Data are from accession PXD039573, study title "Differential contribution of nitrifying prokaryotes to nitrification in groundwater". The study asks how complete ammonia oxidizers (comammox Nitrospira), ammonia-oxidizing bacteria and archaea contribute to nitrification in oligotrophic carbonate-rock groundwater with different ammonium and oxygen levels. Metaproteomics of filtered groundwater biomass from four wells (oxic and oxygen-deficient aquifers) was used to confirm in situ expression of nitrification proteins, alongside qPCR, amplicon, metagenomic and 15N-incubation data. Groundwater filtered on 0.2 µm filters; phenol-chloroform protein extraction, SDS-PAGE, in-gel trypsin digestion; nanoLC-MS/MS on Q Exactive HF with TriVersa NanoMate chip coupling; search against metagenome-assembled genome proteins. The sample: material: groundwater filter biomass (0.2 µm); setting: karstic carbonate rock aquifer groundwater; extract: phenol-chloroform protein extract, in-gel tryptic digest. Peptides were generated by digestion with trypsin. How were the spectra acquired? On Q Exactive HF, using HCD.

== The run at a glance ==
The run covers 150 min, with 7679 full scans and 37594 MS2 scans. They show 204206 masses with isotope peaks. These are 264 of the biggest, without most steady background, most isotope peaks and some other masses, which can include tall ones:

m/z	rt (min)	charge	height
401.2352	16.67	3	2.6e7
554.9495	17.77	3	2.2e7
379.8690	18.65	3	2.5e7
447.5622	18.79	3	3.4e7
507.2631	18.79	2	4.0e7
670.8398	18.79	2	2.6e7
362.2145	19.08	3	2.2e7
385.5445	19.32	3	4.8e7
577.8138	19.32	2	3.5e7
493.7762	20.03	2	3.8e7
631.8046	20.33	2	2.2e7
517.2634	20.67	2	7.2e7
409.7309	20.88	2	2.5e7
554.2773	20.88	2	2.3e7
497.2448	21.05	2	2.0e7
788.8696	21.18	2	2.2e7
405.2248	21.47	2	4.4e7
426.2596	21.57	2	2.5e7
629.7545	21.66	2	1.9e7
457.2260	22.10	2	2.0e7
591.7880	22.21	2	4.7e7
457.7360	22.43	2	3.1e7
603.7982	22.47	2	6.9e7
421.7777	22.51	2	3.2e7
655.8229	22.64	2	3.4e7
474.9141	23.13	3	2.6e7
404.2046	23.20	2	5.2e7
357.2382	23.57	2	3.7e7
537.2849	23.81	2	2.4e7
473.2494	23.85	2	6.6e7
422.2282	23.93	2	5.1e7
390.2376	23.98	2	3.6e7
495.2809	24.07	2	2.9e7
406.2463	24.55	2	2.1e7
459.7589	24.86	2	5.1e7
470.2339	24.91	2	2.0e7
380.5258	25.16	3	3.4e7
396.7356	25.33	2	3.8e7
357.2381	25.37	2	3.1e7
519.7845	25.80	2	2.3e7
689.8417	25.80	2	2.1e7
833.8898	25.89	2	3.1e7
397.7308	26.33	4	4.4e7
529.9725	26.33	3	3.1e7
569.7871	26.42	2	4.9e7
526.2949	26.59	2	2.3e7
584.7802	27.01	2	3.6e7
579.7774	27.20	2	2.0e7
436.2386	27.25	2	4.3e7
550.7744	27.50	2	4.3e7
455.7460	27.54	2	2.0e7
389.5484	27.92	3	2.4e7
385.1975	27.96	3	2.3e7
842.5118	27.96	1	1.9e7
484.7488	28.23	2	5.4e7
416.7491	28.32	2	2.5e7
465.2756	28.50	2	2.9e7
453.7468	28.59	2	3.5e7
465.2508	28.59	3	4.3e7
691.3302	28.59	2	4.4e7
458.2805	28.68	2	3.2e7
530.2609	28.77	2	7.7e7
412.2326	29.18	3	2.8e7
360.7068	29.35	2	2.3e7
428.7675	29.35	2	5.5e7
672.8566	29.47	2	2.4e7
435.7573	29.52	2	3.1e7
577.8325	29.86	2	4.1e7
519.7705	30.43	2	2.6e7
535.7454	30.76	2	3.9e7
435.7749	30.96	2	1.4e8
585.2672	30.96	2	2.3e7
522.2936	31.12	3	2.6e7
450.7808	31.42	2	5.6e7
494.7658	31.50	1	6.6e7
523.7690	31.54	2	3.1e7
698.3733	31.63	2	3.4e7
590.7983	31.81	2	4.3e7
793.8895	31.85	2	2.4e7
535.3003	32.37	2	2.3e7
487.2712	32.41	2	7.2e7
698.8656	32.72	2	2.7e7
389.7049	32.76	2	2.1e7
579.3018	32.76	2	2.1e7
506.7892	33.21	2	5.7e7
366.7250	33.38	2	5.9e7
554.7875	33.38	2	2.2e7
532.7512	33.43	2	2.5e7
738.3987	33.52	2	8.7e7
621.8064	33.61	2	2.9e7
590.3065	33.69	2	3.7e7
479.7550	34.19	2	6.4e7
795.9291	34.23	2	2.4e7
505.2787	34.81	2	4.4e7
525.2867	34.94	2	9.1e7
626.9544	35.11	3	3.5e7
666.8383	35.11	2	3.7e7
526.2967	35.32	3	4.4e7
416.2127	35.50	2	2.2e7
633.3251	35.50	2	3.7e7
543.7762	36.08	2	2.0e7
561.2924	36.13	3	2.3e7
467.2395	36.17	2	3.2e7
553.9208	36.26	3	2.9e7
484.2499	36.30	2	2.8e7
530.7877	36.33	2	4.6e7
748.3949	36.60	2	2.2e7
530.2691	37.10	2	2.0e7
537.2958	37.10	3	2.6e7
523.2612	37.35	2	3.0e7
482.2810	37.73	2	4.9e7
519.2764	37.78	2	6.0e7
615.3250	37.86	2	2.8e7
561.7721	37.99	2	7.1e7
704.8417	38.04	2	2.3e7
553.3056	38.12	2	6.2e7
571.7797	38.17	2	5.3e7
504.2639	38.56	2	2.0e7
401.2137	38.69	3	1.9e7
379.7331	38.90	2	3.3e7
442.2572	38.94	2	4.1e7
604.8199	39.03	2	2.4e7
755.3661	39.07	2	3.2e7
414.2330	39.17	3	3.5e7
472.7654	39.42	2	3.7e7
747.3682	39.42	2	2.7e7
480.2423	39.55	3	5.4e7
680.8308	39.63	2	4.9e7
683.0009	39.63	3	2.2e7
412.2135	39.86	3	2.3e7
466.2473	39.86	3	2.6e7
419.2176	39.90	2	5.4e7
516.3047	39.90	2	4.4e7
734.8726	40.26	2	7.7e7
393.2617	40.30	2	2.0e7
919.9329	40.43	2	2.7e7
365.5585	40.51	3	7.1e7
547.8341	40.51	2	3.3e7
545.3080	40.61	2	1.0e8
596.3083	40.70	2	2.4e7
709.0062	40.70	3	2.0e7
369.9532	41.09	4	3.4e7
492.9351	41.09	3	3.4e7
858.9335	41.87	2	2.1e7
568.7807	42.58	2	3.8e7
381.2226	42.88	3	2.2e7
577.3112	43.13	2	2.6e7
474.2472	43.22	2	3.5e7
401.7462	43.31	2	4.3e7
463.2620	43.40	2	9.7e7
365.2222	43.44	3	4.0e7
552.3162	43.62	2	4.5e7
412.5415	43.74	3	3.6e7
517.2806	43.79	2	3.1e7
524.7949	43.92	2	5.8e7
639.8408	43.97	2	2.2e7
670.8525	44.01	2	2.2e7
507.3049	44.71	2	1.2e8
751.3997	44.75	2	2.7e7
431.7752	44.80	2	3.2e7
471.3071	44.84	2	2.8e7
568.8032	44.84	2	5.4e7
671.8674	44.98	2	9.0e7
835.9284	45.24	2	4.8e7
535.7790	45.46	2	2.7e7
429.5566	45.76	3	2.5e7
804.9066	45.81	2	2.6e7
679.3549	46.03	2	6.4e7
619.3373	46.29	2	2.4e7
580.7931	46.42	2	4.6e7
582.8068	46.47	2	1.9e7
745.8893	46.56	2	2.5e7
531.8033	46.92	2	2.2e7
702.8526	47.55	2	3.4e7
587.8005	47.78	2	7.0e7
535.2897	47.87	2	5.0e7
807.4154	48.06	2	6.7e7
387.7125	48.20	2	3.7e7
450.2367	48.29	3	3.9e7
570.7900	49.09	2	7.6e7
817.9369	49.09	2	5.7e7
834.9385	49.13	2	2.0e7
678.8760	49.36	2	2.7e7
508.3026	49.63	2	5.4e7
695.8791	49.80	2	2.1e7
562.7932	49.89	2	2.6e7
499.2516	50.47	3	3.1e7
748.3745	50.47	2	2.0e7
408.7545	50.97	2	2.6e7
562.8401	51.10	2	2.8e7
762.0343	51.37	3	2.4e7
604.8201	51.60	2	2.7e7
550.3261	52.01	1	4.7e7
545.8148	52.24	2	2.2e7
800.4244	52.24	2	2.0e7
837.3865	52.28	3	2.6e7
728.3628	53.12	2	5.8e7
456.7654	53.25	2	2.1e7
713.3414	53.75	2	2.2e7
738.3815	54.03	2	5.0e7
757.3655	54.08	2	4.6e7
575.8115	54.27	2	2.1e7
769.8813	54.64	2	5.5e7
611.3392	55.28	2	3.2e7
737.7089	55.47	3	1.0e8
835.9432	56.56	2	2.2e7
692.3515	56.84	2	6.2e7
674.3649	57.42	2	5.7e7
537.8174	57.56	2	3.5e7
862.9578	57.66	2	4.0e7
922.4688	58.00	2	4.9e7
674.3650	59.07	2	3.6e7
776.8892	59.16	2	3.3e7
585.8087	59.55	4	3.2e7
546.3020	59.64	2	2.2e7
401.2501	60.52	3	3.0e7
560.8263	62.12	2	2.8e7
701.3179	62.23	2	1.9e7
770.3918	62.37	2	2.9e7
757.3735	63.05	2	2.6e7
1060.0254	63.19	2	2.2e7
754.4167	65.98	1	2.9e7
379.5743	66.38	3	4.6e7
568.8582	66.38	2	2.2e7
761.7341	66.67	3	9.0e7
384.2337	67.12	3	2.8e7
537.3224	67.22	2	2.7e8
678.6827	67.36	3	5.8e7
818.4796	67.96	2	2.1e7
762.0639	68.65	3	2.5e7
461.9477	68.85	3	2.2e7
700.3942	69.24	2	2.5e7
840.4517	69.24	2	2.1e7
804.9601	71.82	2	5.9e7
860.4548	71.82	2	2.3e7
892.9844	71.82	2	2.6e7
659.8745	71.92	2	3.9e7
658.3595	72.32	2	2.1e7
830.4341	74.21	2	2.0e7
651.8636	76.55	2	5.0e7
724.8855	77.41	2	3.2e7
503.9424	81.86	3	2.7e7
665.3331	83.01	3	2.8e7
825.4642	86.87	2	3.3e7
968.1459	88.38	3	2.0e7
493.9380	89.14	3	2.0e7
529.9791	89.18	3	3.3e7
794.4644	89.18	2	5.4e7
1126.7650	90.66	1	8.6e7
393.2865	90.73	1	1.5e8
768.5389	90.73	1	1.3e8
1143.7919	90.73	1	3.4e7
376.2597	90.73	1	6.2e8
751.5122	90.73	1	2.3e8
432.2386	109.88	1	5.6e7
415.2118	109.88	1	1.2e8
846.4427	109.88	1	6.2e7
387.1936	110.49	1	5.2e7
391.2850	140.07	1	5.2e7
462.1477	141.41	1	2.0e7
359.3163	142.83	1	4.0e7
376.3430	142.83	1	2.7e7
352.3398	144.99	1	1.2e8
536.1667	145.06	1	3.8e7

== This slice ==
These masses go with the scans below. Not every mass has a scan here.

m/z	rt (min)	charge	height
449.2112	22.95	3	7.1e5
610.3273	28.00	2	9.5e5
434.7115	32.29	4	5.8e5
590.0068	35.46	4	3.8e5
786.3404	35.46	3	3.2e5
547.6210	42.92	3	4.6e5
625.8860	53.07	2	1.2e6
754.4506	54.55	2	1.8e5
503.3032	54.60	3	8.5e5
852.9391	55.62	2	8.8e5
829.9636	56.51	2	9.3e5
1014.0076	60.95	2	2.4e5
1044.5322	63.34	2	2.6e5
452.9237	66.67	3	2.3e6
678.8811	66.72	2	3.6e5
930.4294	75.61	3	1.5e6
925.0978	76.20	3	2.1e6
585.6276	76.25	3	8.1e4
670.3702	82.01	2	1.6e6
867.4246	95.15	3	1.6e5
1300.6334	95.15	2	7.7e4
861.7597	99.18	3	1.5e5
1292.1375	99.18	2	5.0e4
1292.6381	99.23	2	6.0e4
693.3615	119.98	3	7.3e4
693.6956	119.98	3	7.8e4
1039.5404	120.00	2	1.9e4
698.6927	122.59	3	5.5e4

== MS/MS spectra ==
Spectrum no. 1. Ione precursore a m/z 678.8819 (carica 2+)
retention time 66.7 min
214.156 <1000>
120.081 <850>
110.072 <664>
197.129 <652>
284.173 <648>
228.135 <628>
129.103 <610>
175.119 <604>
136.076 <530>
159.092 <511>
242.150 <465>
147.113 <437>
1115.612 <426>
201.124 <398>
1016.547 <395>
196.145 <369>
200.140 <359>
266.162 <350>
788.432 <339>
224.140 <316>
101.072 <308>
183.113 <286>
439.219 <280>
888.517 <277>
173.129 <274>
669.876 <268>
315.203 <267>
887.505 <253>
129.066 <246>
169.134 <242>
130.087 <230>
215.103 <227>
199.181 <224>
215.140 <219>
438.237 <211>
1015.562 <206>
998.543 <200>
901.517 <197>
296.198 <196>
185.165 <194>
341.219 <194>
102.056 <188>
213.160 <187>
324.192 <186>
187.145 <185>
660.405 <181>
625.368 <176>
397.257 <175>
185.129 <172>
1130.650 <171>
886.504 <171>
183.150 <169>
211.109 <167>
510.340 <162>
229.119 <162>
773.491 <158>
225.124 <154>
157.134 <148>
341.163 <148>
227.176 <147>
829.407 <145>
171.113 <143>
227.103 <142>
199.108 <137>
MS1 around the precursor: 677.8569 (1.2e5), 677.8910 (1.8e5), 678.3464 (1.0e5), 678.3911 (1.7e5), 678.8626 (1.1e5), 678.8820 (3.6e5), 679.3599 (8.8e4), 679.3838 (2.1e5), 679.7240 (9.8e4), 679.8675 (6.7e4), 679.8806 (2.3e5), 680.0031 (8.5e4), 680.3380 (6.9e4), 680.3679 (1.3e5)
Call: QIVDLYDLIHK - 99%
Fragment annotation: y1+ = 147.113; y2+ = 284.173; y3+ = 397.257; y4+ = 510.340; y5+ = 625.368; y6+ = 788.432; y7+ = 901.517; y8+ = 1016.547; y9+ = 1115.612; b2+ = 242.150; b3+ = 341.219; y1-H2O+ = 129.103; y1-NH3+ = 130.087; y2-H2O+ = 266.162; b2-H2O+ = 224.140; b2-NH3+ = 225.124; b3-NH3+ = 324.192; b4-H2O+ = 438.237; b4-NH3+ = 439.219; b7-H2O+ = 829.407; a1+ = 101.072; a2+ = 214.156; p-H2O++ = 669.876; IV-CO internal = 185.165; LI-CO internal = 199.181; DL-CO internal = 201.124; IV internal = 213.160; VD internal = 215.103; LI internal = 227.176; DL internal = 229.119; H immonium = 110.072; Y immonium = 136.076

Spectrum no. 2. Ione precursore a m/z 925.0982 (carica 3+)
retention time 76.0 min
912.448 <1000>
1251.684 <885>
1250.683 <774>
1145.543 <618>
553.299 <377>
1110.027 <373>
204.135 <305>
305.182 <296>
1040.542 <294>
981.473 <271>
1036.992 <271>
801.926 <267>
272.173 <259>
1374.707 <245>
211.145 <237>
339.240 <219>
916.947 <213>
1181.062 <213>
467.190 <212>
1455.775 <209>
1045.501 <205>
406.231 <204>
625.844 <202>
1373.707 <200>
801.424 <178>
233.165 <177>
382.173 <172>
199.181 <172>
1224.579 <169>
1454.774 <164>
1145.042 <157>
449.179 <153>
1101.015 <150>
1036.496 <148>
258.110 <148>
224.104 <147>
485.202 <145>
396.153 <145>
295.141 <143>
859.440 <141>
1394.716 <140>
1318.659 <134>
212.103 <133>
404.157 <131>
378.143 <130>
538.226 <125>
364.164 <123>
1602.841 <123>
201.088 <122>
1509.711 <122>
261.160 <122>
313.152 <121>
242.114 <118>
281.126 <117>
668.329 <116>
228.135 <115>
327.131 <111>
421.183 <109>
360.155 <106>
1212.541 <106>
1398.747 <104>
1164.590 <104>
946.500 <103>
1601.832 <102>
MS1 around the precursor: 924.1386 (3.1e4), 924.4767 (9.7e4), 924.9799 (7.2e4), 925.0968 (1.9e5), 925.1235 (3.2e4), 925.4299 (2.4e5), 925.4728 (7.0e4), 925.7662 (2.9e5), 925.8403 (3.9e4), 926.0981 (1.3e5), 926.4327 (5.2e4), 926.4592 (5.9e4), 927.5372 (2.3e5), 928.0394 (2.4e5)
Call: GDGPSAAEQEDDFGFPIKPFDFTTGK - 90%
Fragment annotation: y2+ = 204.135; y3+ = 305.182; y4+ = 406.231; y5+ = 553.299; y6+ = 668.329; y8+ = 912.448; y9+ = 1040.542; y11+ = 1250.683; y11++ = 625.844; y13+ = 1454.774; y14+ = 1601.832; y14++ = 801.424; y20++ = 1145.042; b4+ = 327.131; b6+ = 485.202; y18-NH3++ = 1036.496; y19-NH3++ = 1101.015; b5-H2O+ = 396.153; b6-H2O+ = 467.190; b7-H2O+ = 538.226; GPS-H2O internal = 224.104; GPS internal = 242.114; GPSA internal = 313.152; PIK internal = 339.240; PFD internal = 360.155; y14++ isotope = 801.926; y18-NH3++ isotope = 1036.992; y11+ isotope = 1251.684; y13+ isotope = 1455.775; y14+ isotope = 1602.841

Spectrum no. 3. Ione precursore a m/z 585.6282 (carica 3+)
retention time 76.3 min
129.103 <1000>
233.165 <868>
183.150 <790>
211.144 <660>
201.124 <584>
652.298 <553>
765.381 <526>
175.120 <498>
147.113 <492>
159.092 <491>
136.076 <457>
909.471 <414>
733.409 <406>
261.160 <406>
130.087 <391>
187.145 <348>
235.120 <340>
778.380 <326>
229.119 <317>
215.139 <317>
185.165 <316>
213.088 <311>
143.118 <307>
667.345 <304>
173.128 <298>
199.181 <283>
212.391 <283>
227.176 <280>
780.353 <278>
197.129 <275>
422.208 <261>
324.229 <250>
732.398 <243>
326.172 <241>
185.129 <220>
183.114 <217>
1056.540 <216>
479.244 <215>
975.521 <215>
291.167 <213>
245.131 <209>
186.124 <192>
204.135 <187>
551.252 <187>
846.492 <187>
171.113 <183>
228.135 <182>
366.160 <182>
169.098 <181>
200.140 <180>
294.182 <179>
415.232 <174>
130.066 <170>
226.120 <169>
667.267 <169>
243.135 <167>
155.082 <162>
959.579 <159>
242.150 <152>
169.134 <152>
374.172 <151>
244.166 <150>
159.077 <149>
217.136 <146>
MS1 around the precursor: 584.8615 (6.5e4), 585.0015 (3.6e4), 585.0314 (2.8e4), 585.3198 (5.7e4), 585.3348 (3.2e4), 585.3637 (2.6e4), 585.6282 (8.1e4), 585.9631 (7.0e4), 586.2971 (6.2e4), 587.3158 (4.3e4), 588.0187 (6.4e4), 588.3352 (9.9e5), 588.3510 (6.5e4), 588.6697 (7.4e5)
Call: WDPHMIPILTEM(ox)AGK - 99%
Fragment annotation: y1+ = 147.113; y2+ = 204.135; y4+ = 422.208; y5+ = 551.252; y6+ = 652.298; y7+ = 765.381; y9+ = 975.521; b5+ = 667.267; b6+ = 780.353; y1-H2O+ = 129.103; y1-NH3+ = 130.087; y2-H2O+ = 186.124; IPI internal = 324.229; PHM internal = 366.160; PHMI internal = 479.244; W immonium = 159.092

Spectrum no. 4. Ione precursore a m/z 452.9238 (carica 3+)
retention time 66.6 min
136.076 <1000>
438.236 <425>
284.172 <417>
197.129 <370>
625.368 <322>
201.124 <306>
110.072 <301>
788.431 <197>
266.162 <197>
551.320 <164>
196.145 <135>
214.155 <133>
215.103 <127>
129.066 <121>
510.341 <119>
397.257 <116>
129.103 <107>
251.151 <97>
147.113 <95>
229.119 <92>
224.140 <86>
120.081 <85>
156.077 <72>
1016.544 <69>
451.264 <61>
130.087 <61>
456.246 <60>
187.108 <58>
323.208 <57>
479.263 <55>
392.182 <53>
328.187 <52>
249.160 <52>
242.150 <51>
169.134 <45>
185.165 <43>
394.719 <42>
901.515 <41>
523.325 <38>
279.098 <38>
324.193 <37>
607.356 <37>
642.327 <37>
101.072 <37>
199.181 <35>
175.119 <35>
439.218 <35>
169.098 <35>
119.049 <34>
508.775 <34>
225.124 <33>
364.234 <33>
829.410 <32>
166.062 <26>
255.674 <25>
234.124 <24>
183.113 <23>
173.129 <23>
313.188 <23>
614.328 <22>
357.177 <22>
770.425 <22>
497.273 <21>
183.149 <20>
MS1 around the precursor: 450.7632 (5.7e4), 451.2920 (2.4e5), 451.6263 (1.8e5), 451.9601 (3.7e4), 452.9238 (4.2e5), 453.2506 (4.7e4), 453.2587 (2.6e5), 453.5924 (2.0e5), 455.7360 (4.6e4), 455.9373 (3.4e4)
The same neutral mass as scan 1, in a different charge state and at about the same time. The peaks in common include that scan's y1+, y2+, y3+, y4+, y5+, y6+, y7+ and y8+.
Call: QIVDLYDLIHK - 99%
Fragment annotation: y1+ = 147.113; y2+ = 284.172; y3+ = 397.257; y4+ = 510.341; y4++ = 255.674; y5+ = 625.368; y5++ = 313.188; y6+ = 788.431; y6++ = 394.719; y7+ = 901.515; y7++ = 451.264; y8+ = 1016.544; y8++ = 508.775; b2+ = 242.150; b4+ = 456.246; y1-H2O+ = 129.103; y1-NH3+ = 130.087; y2-H2O+ = 266.162; y5-H2O+ = 607.356; y6-H2O+ = 770.425; b2-H2O+ = 224.140; b2-NH3+ = 225.124; b3-H2O+ = 323.208; b3-NH3+ = 324.193; b4-H2O+ = 438.236; b4-NH3+ = 439.218; b5-H2O+ = 551.320; b7-H2O+ = 829.410; a1+ = 101.072; a2+ = 214.155; VD-CO internal = 187.108; DL-CO internal = 201.124; VD internal = 215.103; DL internal = 229.119; IH internal = 251.151; YD internal = 279.098; IVD internal = 328.187; LIH internal = 364.234; DLY internal = 392.182; DLIH internal = 479.263; H immonium = 110.072; Y immonium = 136.076

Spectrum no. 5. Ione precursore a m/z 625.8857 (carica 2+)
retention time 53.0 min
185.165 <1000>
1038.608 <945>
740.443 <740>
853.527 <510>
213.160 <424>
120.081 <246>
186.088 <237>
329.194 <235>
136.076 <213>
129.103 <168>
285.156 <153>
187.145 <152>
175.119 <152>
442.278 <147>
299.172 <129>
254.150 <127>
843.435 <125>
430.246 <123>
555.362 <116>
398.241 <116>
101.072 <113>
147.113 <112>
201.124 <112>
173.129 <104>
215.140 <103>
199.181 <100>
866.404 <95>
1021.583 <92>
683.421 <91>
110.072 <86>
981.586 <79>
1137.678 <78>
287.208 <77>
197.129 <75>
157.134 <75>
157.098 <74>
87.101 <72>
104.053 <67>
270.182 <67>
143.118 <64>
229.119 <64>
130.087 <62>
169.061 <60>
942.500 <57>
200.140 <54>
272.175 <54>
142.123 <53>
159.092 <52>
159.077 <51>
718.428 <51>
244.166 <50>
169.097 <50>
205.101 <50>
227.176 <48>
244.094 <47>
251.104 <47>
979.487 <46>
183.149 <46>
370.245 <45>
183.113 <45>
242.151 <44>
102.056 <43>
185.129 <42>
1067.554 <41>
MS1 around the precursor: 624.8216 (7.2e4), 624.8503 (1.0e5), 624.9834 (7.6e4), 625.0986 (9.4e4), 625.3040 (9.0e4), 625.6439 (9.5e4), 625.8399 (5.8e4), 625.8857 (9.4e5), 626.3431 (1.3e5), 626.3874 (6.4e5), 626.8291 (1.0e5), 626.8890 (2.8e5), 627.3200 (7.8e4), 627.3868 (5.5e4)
Call: IVGQLGQILGPR - 99%
Fragment annotation: y1+ = 175.119; y2+ = 272.175; y3+ = 329.194; y4+ = 442.278; y5+ = 555.362; y6+ = 683.421; y7+ = 740.443; y8+ = 853.527; y9+ = 981.586; y10+ = 1038.608; y11+ = 1137.678; b2+ = 213.160; b3+ = 270.182; b4+ = 398.241; y10-NH3+ = 1021.583; a2+ = 185.165; a4+ = 370.245; VG-CO internal = 129.103; VG internal = 157.098; GQ internal = 186.088; IL-CO internal = 199.181; IL internal = 227.176; QL internal = 242.151; VGQ internal = 285.156; GQL internal = 299.172; Q immonium = 101.072

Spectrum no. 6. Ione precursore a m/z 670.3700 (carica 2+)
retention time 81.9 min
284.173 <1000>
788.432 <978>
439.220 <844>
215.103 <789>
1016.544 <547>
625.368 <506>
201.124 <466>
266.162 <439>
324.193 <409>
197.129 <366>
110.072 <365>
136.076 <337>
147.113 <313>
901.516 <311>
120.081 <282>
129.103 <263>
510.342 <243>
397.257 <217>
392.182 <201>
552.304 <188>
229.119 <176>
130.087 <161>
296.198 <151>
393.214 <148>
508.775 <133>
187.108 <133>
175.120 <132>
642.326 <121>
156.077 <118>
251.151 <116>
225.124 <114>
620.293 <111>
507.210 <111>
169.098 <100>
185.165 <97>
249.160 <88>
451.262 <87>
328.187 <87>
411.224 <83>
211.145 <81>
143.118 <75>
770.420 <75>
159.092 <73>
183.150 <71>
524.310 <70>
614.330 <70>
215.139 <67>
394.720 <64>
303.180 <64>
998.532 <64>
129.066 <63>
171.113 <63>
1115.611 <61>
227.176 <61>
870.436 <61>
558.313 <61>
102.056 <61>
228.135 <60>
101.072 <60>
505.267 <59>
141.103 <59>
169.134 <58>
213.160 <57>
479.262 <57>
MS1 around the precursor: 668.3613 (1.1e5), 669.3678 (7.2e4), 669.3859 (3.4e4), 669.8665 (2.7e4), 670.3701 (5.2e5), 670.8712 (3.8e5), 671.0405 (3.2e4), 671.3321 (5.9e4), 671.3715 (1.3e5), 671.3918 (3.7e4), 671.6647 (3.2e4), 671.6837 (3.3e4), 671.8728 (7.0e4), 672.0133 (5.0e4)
Against scan 1, this peptide measures about 17.02 Da lighter. The peaks in common include scan 1's y2+, y3+, y4+, y5+, y6+, y7+, y8+ and y9+. Moved by the same mass: that scan's b2+ to 225.124, b3+ to 324.193.
Call: (pyro)-QIVDLYDLIHK - 99%
Fragment annotation: y1+ = 147.113; y2+ = 284.173; y3+ = 397.257; y4+ = 510.342; y5+ = 625.368; y6+ = 788.432; y6++ = 394.720; y7+ = 901.516; y7++ = 451.262; y8+ = 1016.544; y8++ = 508.775; y9+ = 1115.611; y9++ = 558.313; b2+ = 225.124; b3+ = 324.193; b4+ = 439.220; b5+ = 552.304; y1-H2O+ = 129.103; y1-NH3+ = 130.087; y2-H2O+ = 266.162; y6-H2O+ = 770.420; y8-H2O+ = 998.532; a2+ = 197.129; a3+ = 296.198; a4+ = 411.224; a5+ = 524.310; IV-CO internal = 185.165; VD-CO internal = 187.108; DL-CO internal = 201.124; IV internal = 213.160; VD internal = 215.103; LI internal = 227.176; DL internal = 229.119; IH internal = 251.151; IVD internal = 328.187; DLY internal = 392.182; DLIH internal = 479.262; LYDL internal = 505.267; DLYD internal = 507.210; Q immonium = 101.072; H immonium = 110.072; Y immonium = 136.076

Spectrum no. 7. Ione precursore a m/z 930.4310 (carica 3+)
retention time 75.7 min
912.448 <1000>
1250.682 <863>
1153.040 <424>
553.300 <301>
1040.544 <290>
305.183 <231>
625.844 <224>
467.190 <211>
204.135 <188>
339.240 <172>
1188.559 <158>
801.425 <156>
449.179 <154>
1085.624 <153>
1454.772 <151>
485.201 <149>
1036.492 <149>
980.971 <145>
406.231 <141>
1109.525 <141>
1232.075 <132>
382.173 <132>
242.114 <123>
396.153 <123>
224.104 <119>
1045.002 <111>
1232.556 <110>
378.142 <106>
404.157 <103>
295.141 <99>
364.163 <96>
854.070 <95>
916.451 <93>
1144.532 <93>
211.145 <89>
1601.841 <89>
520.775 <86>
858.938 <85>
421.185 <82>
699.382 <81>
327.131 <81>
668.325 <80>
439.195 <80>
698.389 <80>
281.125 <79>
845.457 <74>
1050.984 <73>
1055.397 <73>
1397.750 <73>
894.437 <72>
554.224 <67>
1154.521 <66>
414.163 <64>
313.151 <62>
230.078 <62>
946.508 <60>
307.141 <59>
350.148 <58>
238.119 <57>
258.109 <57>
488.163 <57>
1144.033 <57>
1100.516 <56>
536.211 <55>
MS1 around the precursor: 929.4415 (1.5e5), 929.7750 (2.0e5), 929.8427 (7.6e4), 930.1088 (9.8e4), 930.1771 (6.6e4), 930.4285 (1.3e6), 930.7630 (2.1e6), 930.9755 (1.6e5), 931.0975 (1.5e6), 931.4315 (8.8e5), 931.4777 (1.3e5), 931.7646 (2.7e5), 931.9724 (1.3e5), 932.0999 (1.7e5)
Call: no confident match

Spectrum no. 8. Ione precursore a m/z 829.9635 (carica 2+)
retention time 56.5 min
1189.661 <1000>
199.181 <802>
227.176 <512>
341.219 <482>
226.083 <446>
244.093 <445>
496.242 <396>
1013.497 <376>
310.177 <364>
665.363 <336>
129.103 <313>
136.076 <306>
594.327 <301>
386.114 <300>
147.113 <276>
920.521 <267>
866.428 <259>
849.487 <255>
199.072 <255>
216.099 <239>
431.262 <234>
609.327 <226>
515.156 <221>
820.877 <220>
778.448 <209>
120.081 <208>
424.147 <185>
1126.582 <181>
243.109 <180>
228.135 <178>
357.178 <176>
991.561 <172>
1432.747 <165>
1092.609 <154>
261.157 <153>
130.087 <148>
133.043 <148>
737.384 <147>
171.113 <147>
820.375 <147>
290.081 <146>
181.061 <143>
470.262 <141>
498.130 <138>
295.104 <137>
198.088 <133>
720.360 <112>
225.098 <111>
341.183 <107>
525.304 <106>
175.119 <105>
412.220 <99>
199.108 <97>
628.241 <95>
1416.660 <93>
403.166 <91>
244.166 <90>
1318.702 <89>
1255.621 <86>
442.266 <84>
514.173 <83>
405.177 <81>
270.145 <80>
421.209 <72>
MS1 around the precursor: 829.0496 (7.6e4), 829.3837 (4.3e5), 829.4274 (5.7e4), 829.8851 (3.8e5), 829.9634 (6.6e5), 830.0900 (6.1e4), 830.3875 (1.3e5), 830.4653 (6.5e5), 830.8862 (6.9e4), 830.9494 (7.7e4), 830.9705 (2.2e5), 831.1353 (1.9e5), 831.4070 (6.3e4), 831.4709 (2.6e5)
Call: IINEPTAAALAYGLNK - 75% or anything else - 25%
Fragment annotation: y1+ = 147.113; y2+ = 261.157; y4+ = 431.262; y5+ = 594.327; y6+ = 665.363; y7+ = 778.448; y8+ = 849.487; y9+ = 920.521; y10+ = 991.561; y11+ = 1092.609; y12+ = 1189.661; y13+ = 1318.702; y14+ = 1432.747; b2+ = 227.176; b3+ = 341.219; b4+ = 470.262; y1-H2O+ = 129.103; y1-NH3+ = 130.087; a2+ = 199.181; a4+ = 442.266; GL internal = 171.113; PT internal = 199.108; NE-CO internal = 216.099; NE-H2O internal = 226.083; IN internal = 228.135; NE internal = 244.093; PTA internal = 270.145; PTAA internal = 341.183; INE internal = 357.178; PTAAA internal = 412.220; PTAAAL internal = 525.304; Y immonium = 136.076

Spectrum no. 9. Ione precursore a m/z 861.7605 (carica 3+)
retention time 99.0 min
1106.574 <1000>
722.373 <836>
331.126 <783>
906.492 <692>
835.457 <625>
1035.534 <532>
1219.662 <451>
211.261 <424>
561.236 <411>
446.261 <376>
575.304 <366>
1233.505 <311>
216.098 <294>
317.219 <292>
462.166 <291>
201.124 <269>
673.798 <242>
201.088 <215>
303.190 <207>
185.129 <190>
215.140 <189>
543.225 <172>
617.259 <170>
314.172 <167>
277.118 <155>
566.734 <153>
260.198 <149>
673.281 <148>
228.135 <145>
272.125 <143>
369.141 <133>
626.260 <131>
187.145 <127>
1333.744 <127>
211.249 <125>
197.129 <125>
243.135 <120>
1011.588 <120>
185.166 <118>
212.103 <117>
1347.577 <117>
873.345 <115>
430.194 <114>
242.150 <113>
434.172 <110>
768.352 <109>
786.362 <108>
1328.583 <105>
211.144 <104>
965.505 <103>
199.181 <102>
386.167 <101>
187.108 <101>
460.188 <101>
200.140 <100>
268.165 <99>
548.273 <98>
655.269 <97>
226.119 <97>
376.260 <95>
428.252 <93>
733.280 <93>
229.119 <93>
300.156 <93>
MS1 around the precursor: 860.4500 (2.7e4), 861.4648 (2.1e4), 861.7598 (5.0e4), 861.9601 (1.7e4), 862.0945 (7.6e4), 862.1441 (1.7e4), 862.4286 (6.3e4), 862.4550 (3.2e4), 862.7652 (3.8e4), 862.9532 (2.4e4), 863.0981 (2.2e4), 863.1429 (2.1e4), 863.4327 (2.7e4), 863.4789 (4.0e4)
Call: TNDMVGDGTSTATLLAEAIFEEGLK - 99%
Fragment annotation: y2+ = 260.198; y3+ = 317.219; y4+ = 446.261; y5+ = 575.304; y6+ = 722.373; y7+ = 835.457; y8+ = 906.492; y9+ = 1035.534; y10+ = 1106.574; y11+ = 1219.662; b2+ = 216.098; b3+ = 331.126; b4+ = 462.166; b5+ = 561.236; b7+ = 733.280; y4-H2O+ = 428.252; b5-H2O+ = 543.225; b9-H2O+ = 873.345; b13-H2O+ = 1233.505; b14-NH3+ = 1347.577; a4+ = 434.172; LA internal = 185.129; TL-CO internal = 187.145; TL-H2O internal = 197.129; AE internal = 201.088; TL internal = 215.140; VGD internal = 272.125; FE internal = 277.118; EGL internal = 300.156; LAE internal = 314.172; NDMV internal = 460.188

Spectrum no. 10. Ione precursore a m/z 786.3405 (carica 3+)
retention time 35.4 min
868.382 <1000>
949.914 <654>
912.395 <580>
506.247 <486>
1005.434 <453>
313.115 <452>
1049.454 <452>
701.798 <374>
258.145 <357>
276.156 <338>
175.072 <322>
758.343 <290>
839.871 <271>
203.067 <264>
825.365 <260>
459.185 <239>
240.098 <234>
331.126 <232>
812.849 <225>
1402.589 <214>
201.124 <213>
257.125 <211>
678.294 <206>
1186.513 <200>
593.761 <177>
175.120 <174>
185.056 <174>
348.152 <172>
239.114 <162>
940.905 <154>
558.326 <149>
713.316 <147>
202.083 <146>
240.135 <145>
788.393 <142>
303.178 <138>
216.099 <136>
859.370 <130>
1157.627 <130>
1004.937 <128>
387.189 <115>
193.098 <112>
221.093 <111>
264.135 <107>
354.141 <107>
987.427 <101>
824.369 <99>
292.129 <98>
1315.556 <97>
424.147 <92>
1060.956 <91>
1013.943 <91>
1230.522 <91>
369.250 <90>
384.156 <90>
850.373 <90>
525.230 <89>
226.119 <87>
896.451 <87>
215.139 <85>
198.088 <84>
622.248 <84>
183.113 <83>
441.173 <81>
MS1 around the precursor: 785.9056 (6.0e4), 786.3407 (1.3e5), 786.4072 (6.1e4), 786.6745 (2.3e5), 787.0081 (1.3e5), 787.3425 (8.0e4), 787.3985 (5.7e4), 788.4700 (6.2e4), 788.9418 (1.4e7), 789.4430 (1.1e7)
Call: DSQQYGYLSEHHSFGDTEEK - 99%
Fragment annotation: y2+ = 276.156; y4+ = 506.247; y6+ = 678.294; y7+ = 825.365; y8+ = 912.395; y9+ = 1049.454; y9++ = 525.230; y10+ = 1186.513; y10++ = 593.761; y11+ = 1315.556; y12+ = 1402.589; y12++ = 701.798; y13++ = 758.343; y14++ = 839.871; y15++ = 868.382; y16++ = 949.914; y17++ = 1013.943; b2+ = 203.067; b3+ = 331.126; b4+ = 459.185; b5+ = 622.248; y2-H2O+ = 258.145; y3-H2O+ = 387.189; y15-H2O++ = 859.370; y16-H2O++ = 940.905; y17-H2O++ = 1004.937; y17-NH3++ = 1005.434; b2-H2O+ = 185.056; b3-H2O+ = 313.115; b4-H2O+ = 441.173; a2+ = 175.072; LS-H2O internal = 183.113; YG-CO internal = 193.098; SQ-H2O internal = 198.088; LS internal = 201.124; SQ internal = 216.099; YG internal = 221.093; QQ internal = 257.125; QY-CO internal = 264.135; QY internal = 292.129; SEH internal = 354.141; YGY internal = 384.156

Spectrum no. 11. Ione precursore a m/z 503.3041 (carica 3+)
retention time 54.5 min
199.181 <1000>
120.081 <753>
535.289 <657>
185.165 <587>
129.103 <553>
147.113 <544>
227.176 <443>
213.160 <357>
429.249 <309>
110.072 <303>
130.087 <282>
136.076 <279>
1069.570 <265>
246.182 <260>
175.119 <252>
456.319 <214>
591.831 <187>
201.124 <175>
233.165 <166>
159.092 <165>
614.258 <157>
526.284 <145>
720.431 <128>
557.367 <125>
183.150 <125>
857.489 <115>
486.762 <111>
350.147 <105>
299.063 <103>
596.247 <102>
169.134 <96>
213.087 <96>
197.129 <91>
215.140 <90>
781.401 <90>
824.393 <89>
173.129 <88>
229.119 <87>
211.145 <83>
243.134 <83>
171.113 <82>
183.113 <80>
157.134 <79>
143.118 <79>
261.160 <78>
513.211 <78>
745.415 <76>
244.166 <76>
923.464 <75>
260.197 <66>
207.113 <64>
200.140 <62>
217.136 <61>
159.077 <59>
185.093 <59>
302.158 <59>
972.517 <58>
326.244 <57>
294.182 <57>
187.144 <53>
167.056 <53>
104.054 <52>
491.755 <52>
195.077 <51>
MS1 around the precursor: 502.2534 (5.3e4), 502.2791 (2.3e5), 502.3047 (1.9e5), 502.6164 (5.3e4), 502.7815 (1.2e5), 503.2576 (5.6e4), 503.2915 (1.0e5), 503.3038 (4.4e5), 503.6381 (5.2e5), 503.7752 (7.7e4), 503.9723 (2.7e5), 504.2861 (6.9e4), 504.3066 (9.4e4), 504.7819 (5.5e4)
Call: ILVLPDHYTPIVK - 99%
Fragment annotation: y1+ = 147.113; y2+ = 246.182; y4+ = 456.319; y5+ = 557.367; y6+ = 720.431; y7+ = 857.489; y7++ = 429.249; y8+ = 972.517; y8++ = 486.762; y9+ = 1069.570; y9++ = 535.289; y10++ = 591.831; b2+ = 227.176; b3+ = 326.244; y1-H2O+ = 129.103; y1-NH3+ = 130.087; y9-H2O++ = 526.284; a2+ = 199.181; LP-CO internal = 183.150; PD-CO internal = 185.093; LV-CO internal = 185.165; LP internal = 211.145; PD internal = 213.087; LV internal = 213.160; PDH internal = 350.147; PDHY internal = 513.211; PDHYT internal = 614.258; H immonium = 110.072; Y immonium = 136.076

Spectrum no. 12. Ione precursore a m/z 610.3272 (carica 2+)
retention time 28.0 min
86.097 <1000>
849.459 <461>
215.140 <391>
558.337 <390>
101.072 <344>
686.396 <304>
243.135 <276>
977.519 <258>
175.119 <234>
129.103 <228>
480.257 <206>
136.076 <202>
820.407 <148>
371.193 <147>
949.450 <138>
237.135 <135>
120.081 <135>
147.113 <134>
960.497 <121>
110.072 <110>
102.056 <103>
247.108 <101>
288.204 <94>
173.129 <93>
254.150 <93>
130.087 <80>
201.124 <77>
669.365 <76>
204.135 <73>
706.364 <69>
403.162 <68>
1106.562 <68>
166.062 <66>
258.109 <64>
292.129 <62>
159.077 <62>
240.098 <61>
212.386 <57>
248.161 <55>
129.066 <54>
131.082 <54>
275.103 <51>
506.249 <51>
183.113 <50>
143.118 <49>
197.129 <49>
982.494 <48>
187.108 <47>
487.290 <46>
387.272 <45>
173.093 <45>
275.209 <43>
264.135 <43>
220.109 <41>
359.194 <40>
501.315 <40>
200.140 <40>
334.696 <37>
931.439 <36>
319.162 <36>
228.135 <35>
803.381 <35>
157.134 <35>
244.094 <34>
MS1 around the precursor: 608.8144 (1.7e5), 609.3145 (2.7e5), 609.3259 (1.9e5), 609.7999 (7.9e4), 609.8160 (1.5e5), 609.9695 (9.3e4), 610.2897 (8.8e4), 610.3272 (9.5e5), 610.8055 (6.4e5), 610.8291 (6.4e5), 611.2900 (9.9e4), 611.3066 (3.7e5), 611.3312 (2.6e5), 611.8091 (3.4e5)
Call: LEQYQGNVLR - 99%
Fragment annotation: y1+ = 175.119; y2+ = 288.204; y3+ = 387.272; y4+ = 501.315; y5+ = 558.337; y6+ = 686.396; y7+ = 849.459; y8+ = 977.519; y9+ = 1106.562; b2+ = 243.135; b3+ = 371.193; y6-NH3+ = 669.365; y8-NH3+ = 960.497; a2+ = 215.140; EQ-H2O internal = 240.098; EQ internal = 258.109; QY-CO internal = 264.135; QY internal = 292.129; L/I immonium = 86.097; Q immonium = 101.072; E immonium = 102.056; Y immonium = 136.076

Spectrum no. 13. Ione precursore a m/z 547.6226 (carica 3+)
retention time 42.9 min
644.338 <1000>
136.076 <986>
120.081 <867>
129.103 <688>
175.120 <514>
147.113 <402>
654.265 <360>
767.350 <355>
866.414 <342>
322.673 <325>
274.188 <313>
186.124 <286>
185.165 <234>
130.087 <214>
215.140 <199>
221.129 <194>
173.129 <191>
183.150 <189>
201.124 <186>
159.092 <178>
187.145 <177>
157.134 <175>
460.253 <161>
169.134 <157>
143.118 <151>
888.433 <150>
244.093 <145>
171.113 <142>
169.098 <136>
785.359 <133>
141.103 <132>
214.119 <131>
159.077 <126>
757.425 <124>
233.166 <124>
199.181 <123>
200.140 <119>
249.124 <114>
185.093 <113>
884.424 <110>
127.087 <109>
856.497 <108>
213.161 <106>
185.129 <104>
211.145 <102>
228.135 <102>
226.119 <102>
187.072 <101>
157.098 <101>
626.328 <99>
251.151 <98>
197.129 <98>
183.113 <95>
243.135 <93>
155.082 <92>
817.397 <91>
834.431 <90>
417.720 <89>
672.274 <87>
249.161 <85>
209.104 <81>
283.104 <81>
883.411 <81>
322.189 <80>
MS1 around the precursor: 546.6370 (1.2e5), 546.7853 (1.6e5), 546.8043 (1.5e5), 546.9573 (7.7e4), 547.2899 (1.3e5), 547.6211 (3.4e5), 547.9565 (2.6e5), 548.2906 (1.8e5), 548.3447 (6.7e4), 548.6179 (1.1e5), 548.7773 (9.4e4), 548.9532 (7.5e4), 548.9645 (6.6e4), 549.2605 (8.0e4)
Call: EGNYAHIVLPSGEVR - 99%
Fragment annotation: y1+ = 175.120; y2+ = 274.188; y4+ = 460.253; y6+ = 644.338; y6++ = 322.673; y7+ = 757.425; y8+ = 856.497; b2+ = 187.072; b6+ = 672.274; b7+ = 785.359; b8+ = 884.424; y6-H2O+ = 626.328; b3-H2O+ = 283.104; b6-H2O+ = 654.265; b7-H2O+ = 767.350; b8-H2O+ = 866.414; a2+ = 159.077; PS-CO internal = 157.098; LP-CO internal = 183.150; PS internal = 185.093; IV-CO internal = 185.165; AH internal = 209.104; LP internal = 211.145; IV internal = 213.161; HI internal = 251.151; AHI internal = 322.189; Y immonium = 136.076

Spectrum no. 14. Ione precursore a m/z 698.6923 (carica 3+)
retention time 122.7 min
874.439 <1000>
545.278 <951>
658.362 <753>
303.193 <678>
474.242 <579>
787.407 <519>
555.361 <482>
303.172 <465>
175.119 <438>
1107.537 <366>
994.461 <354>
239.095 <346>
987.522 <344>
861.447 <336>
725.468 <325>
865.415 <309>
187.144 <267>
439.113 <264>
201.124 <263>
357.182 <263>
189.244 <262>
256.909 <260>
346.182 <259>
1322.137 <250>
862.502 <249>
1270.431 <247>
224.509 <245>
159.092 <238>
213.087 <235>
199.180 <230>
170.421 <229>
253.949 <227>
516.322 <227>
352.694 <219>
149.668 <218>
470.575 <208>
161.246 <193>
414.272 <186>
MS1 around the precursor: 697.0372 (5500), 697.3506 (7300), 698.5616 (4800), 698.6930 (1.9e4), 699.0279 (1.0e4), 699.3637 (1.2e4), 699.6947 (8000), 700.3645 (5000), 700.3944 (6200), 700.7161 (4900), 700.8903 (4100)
Call: TIQM(ox)FLDEIISELAQGNR - 99%
Fragment annotation: y1+ = 175.119; y3+ = 346.182; y4+ = 474.242; y5+ = 545.278; y6+ = 658.362; y7+ = 787.407; y8+ = 874.439; y9+ = 987.522; b7+ = 865.415; b8+ = 994.461; b9+ = 1107.537; a2+ = 187.144; IS internal = 201.124

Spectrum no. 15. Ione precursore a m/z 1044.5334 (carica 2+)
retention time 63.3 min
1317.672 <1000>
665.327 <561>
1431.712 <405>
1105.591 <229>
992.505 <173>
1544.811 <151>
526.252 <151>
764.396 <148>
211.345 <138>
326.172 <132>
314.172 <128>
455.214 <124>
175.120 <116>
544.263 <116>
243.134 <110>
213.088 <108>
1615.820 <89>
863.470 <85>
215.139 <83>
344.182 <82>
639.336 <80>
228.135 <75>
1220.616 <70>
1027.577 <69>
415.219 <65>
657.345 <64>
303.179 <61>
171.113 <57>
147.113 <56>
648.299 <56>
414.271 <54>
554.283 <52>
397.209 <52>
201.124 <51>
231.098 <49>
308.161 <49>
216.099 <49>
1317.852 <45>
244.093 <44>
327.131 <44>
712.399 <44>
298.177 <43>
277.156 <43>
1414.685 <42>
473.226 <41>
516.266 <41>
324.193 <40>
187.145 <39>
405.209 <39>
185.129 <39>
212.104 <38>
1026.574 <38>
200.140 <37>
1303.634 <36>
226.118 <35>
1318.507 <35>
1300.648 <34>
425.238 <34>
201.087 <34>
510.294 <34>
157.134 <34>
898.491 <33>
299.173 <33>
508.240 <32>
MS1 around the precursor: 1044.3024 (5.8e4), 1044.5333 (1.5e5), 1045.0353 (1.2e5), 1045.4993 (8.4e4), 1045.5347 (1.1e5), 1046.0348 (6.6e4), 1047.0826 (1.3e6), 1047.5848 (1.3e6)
Call: ETLEALNPDIEVIPYTDR - 99%
Fragment annotation: y1+ = 175.120; y6+ = 764.396; y7+ = 863.470; y8+ = 992.505; y9+ = 1105.591; y10+ = 1220.616; y11+ = 1317.672; y12+ = 1431.712; y13+ = 1544.811; y14+ = 1615.820; b2+ = 231.098; b3+ = 344.182; b4+ = 473.226; b5+ = 544.263; b6+ = 657.345; y11-NH3+ = 1300.648; y12-NH3+ = 1414.685; b2-H2O+ = 213.088; b3-H2O+ = 326.172; b4-H2O+ = 455.214; b5-H2O+ = 526.252; b6-H2O+ = 639.336; a5+ = 516.266; AL-CO internal = 157.134; AL internal = 185.129; TL-CO internal = 187.145; LN-CO internal = 200.140; EA internal = 201.087; NP internal = 212.104; TL internal = 215.139; LN internal = 228.135; LE internal = 243.134; ALN internal = 299.173; LEA internal = 314.172; NPD internal = 327.131; TLEA internal = 415.219; PDIEV internal = 554.283

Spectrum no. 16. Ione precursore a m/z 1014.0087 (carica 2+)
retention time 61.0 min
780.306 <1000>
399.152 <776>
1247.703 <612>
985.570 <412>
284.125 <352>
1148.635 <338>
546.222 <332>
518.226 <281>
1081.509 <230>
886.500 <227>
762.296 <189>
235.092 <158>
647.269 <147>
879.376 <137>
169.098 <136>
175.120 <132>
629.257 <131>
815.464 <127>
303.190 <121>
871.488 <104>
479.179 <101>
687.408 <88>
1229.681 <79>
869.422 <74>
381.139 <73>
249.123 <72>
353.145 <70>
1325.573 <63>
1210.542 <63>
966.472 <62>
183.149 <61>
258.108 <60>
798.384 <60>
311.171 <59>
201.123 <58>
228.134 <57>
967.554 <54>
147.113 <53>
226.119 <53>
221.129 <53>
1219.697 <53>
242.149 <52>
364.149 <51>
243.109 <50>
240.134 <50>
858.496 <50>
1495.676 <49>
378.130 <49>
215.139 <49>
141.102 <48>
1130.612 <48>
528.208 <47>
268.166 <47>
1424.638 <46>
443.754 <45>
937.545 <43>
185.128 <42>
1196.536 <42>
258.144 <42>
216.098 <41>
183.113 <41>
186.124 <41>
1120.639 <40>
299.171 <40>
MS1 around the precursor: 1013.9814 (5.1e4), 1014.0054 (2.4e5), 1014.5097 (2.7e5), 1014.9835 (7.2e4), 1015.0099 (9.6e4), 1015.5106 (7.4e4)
Call: KGSITSLQAVYVPADDFTD - 90%
Fragment annotation: y2+ = 235.092; y7+ = 780.306; y8+ = 879.376; b2+ = 186.124; b7+ = 687.408; b8+ = 815.464; b9+ = 886.500; b9++ = 443.754; b10+ = 985.570; b11+ = 1148.635; b12+ = 1247.703; y3-H2O+ = 364.149; y4-H2O+ = 479.179; y7-H2O+ = 762.296; b2-NH3+ = 169.098; b10-H2O+ = 967.554; b12-H2O+ = 1229.681; a11+ = 1120.639; SI-H2O internal = 183.113; SI internal = 201.123; IT internal = 215.139; FT-CO internal = 221.129; GSI-H2O internal = 240.134; LQ internal = 242.149; FT internal = 249.123; GSI internal = 258.144; VPA internal = 268.166; PAD internal = 284.125; QAV internal = 299.171; DDF internal = 378.130; PADD internal = 399.152; PADDF internal = 546.222; PADDFT internal = 647.269

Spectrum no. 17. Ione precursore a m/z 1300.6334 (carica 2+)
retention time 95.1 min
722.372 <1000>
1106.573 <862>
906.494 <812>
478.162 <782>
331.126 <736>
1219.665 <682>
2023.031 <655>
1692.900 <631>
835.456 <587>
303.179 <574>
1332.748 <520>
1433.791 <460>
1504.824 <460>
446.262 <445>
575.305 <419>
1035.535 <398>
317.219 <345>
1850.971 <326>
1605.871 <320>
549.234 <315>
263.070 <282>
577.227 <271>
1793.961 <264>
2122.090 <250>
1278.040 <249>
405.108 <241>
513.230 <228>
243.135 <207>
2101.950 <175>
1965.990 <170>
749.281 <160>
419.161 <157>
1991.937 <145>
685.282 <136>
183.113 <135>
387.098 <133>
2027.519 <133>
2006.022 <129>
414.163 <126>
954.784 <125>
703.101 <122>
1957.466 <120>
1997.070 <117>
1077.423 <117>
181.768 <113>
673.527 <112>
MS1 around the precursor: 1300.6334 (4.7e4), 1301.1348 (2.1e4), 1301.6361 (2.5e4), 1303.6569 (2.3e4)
Call: TNDM(ox)VGDGTSTATLLAEAIFEEGLK as its M+1 isotope - 99%
Fragment annotation: y3+ = 317.219; y4+ = 446.262; y5+ = 575.305; y6+ = 722.372; y7+ = 835.456; y8+ = 906.494; y9+ = 1035.535; y10+ = 1106.573; y11+ = 1219.665; y12+ = 1332.748; y13+ = 1433.791; y14+ = 1504.824; y15+ = 1605.871; y16+ = 1692.900; y17+ = 1793.961; y18+ = 1850.971; y19+ = 1965.990; y20+ = 2023.031; y21+ = 2122.090; b3+ = 331.126; b4+ = 478.162; b5+ = 577.227; b7+ = 749.281; y20-NH3+ = 2006.022; b4-CH4SO+ = 414.163; b5-CH4SO+ = 513.230; b7-CH4SO+ = 685.282; b11-H2O+ = 1077.423; a5+ = 549.234; DM(ox) internal = 263.070; DM(ox)VG internal = 419.161

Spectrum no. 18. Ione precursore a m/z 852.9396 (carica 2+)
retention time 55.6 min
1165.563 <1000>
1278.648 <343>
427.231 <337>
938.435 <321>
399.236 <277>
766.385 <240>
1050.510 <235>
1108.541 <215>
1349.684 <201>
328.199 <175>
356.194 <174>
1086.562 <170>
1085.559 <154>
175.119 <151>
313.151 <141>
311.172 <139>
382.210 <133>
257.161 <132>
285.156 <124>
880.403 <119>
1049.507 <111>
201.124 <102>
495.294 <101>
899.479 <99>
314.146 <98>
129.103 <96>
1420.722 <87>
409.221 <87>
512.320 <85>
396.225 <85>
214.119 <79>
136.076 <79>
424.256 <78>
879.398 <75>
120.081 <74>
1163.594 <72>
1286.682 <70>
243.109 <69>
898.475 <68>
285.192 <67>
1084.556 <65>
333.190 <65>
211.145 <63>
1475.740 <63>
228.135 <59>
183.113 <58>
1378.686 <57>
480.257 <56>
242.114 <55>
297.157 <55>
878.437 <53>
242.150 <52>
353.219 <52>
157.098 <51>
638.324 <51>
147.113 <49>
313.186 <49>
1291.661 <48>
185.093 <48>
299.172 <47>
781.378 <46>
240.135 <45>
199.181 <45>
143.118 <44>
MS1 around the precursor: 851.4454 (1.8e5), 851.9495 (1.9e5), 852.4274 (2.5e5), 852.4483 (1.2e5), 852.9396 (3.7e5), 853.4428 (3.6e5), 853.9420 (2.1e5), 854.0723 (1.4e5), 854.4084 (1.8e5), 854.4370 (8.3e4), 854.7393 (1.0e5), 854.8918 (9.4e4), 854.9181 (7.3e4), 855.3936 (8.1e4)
Call: GGGLAAIGGLGDQSAFGTR - 99%
Fragment annotation: y1+ = 175.119; y3+ = 333.190; y4+ = 480.257; y6+ = 638.324; y7+ = 766.385; y9+ = 938.435; y11+ = 1108.541; y12+ = 1165.563; y13+ = 1278.648; y14+ = 1349.684; y15+ = 1420.722; b4+ = 285.156; b5+ = 356.194; b6+ = 427.231; b6-H2O+ = 409.221; a4+ = 257.161; a5+ = 328.199; a6+ = 399.236; GGL internal = 228.135; GLA internal = 242.150; GGLA internal = 299.172; GLAA internal = 313.186; F immonium = 120.081

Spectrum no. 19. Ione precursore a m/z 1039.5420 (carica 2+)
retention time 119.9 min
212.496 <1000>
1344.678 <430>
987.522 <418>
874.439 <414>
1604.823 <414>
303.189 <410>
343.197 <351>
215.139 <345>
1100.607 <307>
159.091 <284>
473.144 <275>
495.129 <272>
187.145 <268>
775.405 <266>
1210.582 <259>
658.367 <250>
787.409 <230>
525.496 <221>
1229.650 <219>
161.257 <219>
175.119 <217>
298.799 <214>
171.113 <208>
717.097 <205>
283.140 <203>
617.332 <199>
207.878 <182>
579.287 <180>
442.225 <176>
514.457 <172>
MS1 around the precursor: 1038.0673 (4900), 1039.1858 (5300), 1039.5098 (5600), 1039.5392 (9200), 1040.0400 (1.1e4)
Against scan 14, this peptide measures about 15.99 Da lighter. The peaks in common include scan 14's y1+, y6+, y7+, y8+ and y9+.
Call: TIQMFLDEIISELAQGNR - 99%
Fragment annotation: y1+ = 175.119; y6+ = 658.367; y7+ = 787.409; y8+ = 874.439; y9+ = 987.522; y10+ = 1100.607; y11+ = 1229.650; y12+ = 1344.678; b2+ = 215.139; b3+ = 343.197; b14+ = 1604.823; a2+ = 187.145

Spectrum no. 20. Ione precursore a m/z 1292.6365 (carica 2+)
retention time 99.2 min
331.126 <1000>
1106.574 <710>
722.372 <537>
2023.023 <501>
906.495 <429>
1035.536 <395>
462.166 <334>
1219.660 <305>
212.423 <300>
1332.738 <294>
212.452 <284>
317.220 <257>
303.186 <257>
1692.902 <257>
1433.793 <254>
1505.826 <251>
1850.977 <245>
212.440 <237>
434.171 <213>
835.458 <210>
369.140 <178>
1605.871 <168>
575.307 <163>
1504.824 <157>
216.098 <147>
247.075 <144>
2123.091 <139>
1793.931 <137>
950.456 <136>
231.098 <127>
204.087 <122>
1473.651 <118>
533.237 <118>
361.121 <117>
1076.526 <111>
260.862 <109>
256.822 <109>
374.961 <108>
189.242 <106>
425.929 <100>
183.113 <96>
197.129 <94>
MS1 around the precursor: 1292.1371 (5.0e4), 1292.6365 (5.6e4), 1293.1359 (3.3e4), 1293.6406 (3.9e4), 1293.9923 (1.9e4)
Call: TNDMVGDGTSTATLLAEAIFEEGLK as its M+1 isotope - 99%
Fragment annotation: y3+ = 317.220; y5+ = 575.307; y6+ = 722.372; y7+ = 835.458; y8+ = 906.495; y9+ = 1035.536; y10+ = 1106.574; y11+ = 1219.660; y12+ = 1332.738; y13+ = 1433.793; y14+ = 1504.824; y15+ = 1605.871; y16+ = 1692.902; y18+ = 1850.977; y20+ = 2023.023; b2+ = 216.098; b3+ = 331.126; b4+ = 462.166; a4+ = 434.171; DM internal = 247.075; NDM internal = 361.121; y14+ isotope = 1505.826

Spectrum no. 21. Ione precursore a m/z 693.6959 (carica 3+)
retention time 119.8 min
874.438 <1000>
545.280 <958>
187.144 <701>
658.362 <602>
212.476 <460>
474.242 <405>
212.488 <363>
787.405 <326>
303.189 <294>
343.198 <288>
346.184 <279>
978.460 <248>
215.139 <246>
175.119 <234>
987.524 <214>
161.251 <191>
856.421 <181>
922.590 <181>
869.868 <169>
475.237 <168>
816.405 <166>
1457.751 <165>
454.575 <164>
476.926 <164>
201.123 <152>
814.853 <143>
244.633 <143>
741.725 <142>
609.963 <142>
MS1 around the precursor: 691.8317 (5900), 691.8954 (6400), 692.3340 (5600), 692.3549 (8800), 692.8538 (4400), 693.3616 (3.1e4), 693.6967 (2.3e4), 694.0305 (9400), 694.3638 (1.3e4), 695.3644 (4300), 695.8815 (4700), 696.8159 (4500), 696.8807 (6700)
Call: TIQMFLDEIISELAQGNR as its M+1 isotope - 99%
Fragment annotation: y1+ = 175.119; y3+ = 346.184; y5+ = 545.280; y6+ = 658.362; y7+ = 787.405; y8+ = 874.438; y9+ = 987.524; y13+ = 1457.751; b2+ = 215.139; b3+ = 343.198; b4+ = 474.242; b8+ = 978.460; y8-H2O+ = 856.421; a2+ = 187.144; IS internal = 201.123

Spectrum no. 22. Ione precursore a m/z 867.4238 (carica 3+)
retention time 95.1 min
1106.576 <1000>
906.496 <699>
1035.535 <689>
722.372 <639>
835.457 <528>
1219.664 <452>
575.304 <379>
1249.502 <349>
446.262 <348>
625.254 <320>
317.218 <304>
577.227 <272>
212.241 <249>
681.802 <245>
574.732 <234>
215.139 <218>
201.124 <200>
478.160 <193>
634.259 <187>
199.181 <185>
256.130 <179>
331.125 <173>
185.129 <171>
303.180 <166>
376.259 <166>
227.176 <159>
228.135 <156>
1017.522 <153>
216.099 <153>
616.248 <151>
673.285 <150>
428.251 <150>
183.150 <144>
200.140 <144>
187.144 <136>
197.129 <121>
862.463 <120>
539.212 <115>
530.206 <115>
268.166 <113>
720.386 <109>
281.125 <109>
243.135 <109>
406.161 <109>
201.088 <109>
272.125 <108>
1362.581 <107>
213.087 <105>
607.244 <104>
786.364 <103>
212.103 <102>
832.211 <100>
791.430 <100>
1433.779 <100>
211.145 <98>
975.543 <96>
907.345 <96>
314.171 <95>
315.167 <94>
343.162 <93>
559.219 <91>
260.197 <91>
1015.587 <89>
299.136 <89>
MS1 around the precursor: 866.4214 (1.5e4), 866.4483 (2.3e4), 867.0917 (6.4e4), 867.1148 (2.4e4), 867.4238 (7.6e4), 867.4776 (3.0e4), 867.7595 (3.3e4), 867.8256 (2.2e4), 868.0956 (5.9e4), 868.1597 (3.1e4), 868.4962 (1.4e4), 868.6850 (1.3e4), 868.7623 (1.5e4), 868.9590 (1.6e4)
Call: TNDM(ox)VGDGTSTATLLAEAIFEEGLK as its M+1 isotope - 99%
Fragment annotation: y2+ = 260.197; y3+ = 317.218; y4+ = 446.262; y5+ = 575.304; y6+ = 722.372; y7+ = 835.457; y8+ = 906.496; y9+ = 1035.535; y10+ = 1106.576; y11+ = 1219.664; y13+ = 1433.779; b2+ = 216.099; b3+ = 331.125; b4+ = 478.160; b5+ = 577.227; b9+ = 907.345; y4-H2O+ = 428.251; y9-H2O+ = 1017.522; b5-H2O+ = 559.219; b13-H2O+ = 1249.502; b14-H2O+ = 1362.581; LA internal = 185.129; TL-CO internal = 187.144; TL-H2O internal = 197.129; LL-CO internal = 199.181; AE internal = 201.088; TL internal = 215.139; LL internal = 227.176; VGD internal = 272.125; LAE internal = 314.171; FEE internal = 406.161

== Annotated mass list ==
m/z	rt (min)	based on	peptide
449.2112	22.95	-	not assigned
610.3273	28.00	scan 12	LEQYQGNVLR
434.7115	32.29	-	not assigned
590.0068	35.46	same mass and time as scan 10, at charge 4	DSQQYGYLSEHHSFGDTEEK
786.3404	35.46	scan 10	DSQQYGYLSEHHSFGDTEEK
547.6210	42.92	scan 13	EGNYAHIVLPSGEVR
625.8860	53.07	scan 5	IVGQLGQILGPR
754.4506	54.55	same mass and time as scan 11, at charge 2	ILVLPDHYTPIVK
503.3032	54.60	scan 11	ILVLPDHYTPIVK
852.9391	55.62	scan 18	GGGLAAIGGLGDQSAFGTR
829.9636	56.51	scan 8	IINEPTAAALAYGLNK (uncertain)
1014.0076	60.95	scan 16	KGSITSLQAVYVPADDFTD
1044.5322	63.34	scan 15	ETLEALNPDIEVIPYTDR
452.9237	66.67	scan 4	QIVDLYDLIHK
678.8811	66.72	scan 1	QIVDLYDLIHK
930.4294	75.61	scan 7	not assigned
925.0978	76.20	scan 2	GDGPSAAEQEDDFGFPIKPFDFTTGK
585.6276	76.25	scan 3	WDPHMIPILTEM(ox)AGK
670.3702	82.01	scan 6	(pyro)-QIVDLYDLIHK
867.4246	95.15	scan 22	TNDM(ox)VGDGTSTATLLAEAIFEEGLK as its M+1 isotope
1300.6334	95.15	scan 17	TNDM(ox)VGDGTSTATLLAEAIFEEGLK as its M+1 isotope
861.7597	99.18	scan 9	TNDMVGDGTSTATLLAEAIFEEGLK
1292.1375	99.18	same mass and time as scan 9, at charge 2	TNDMVGDGTSTATLLAEAIFEEGLK
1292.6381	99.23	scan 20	TNDMVGDGTSTATLLAEAIFEEGLK as its M+1 isotope
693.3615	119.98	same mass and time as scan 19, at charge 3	TIQMFLDEIISELAQGNR
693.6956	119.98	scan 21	TIQMFLDEIISELAQGNR as its M+1 isotope
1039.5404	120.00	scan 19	TIQMFLDEIISELAQGNR
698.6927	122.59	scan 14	TIQM(ox)FLDEIISELAQGNR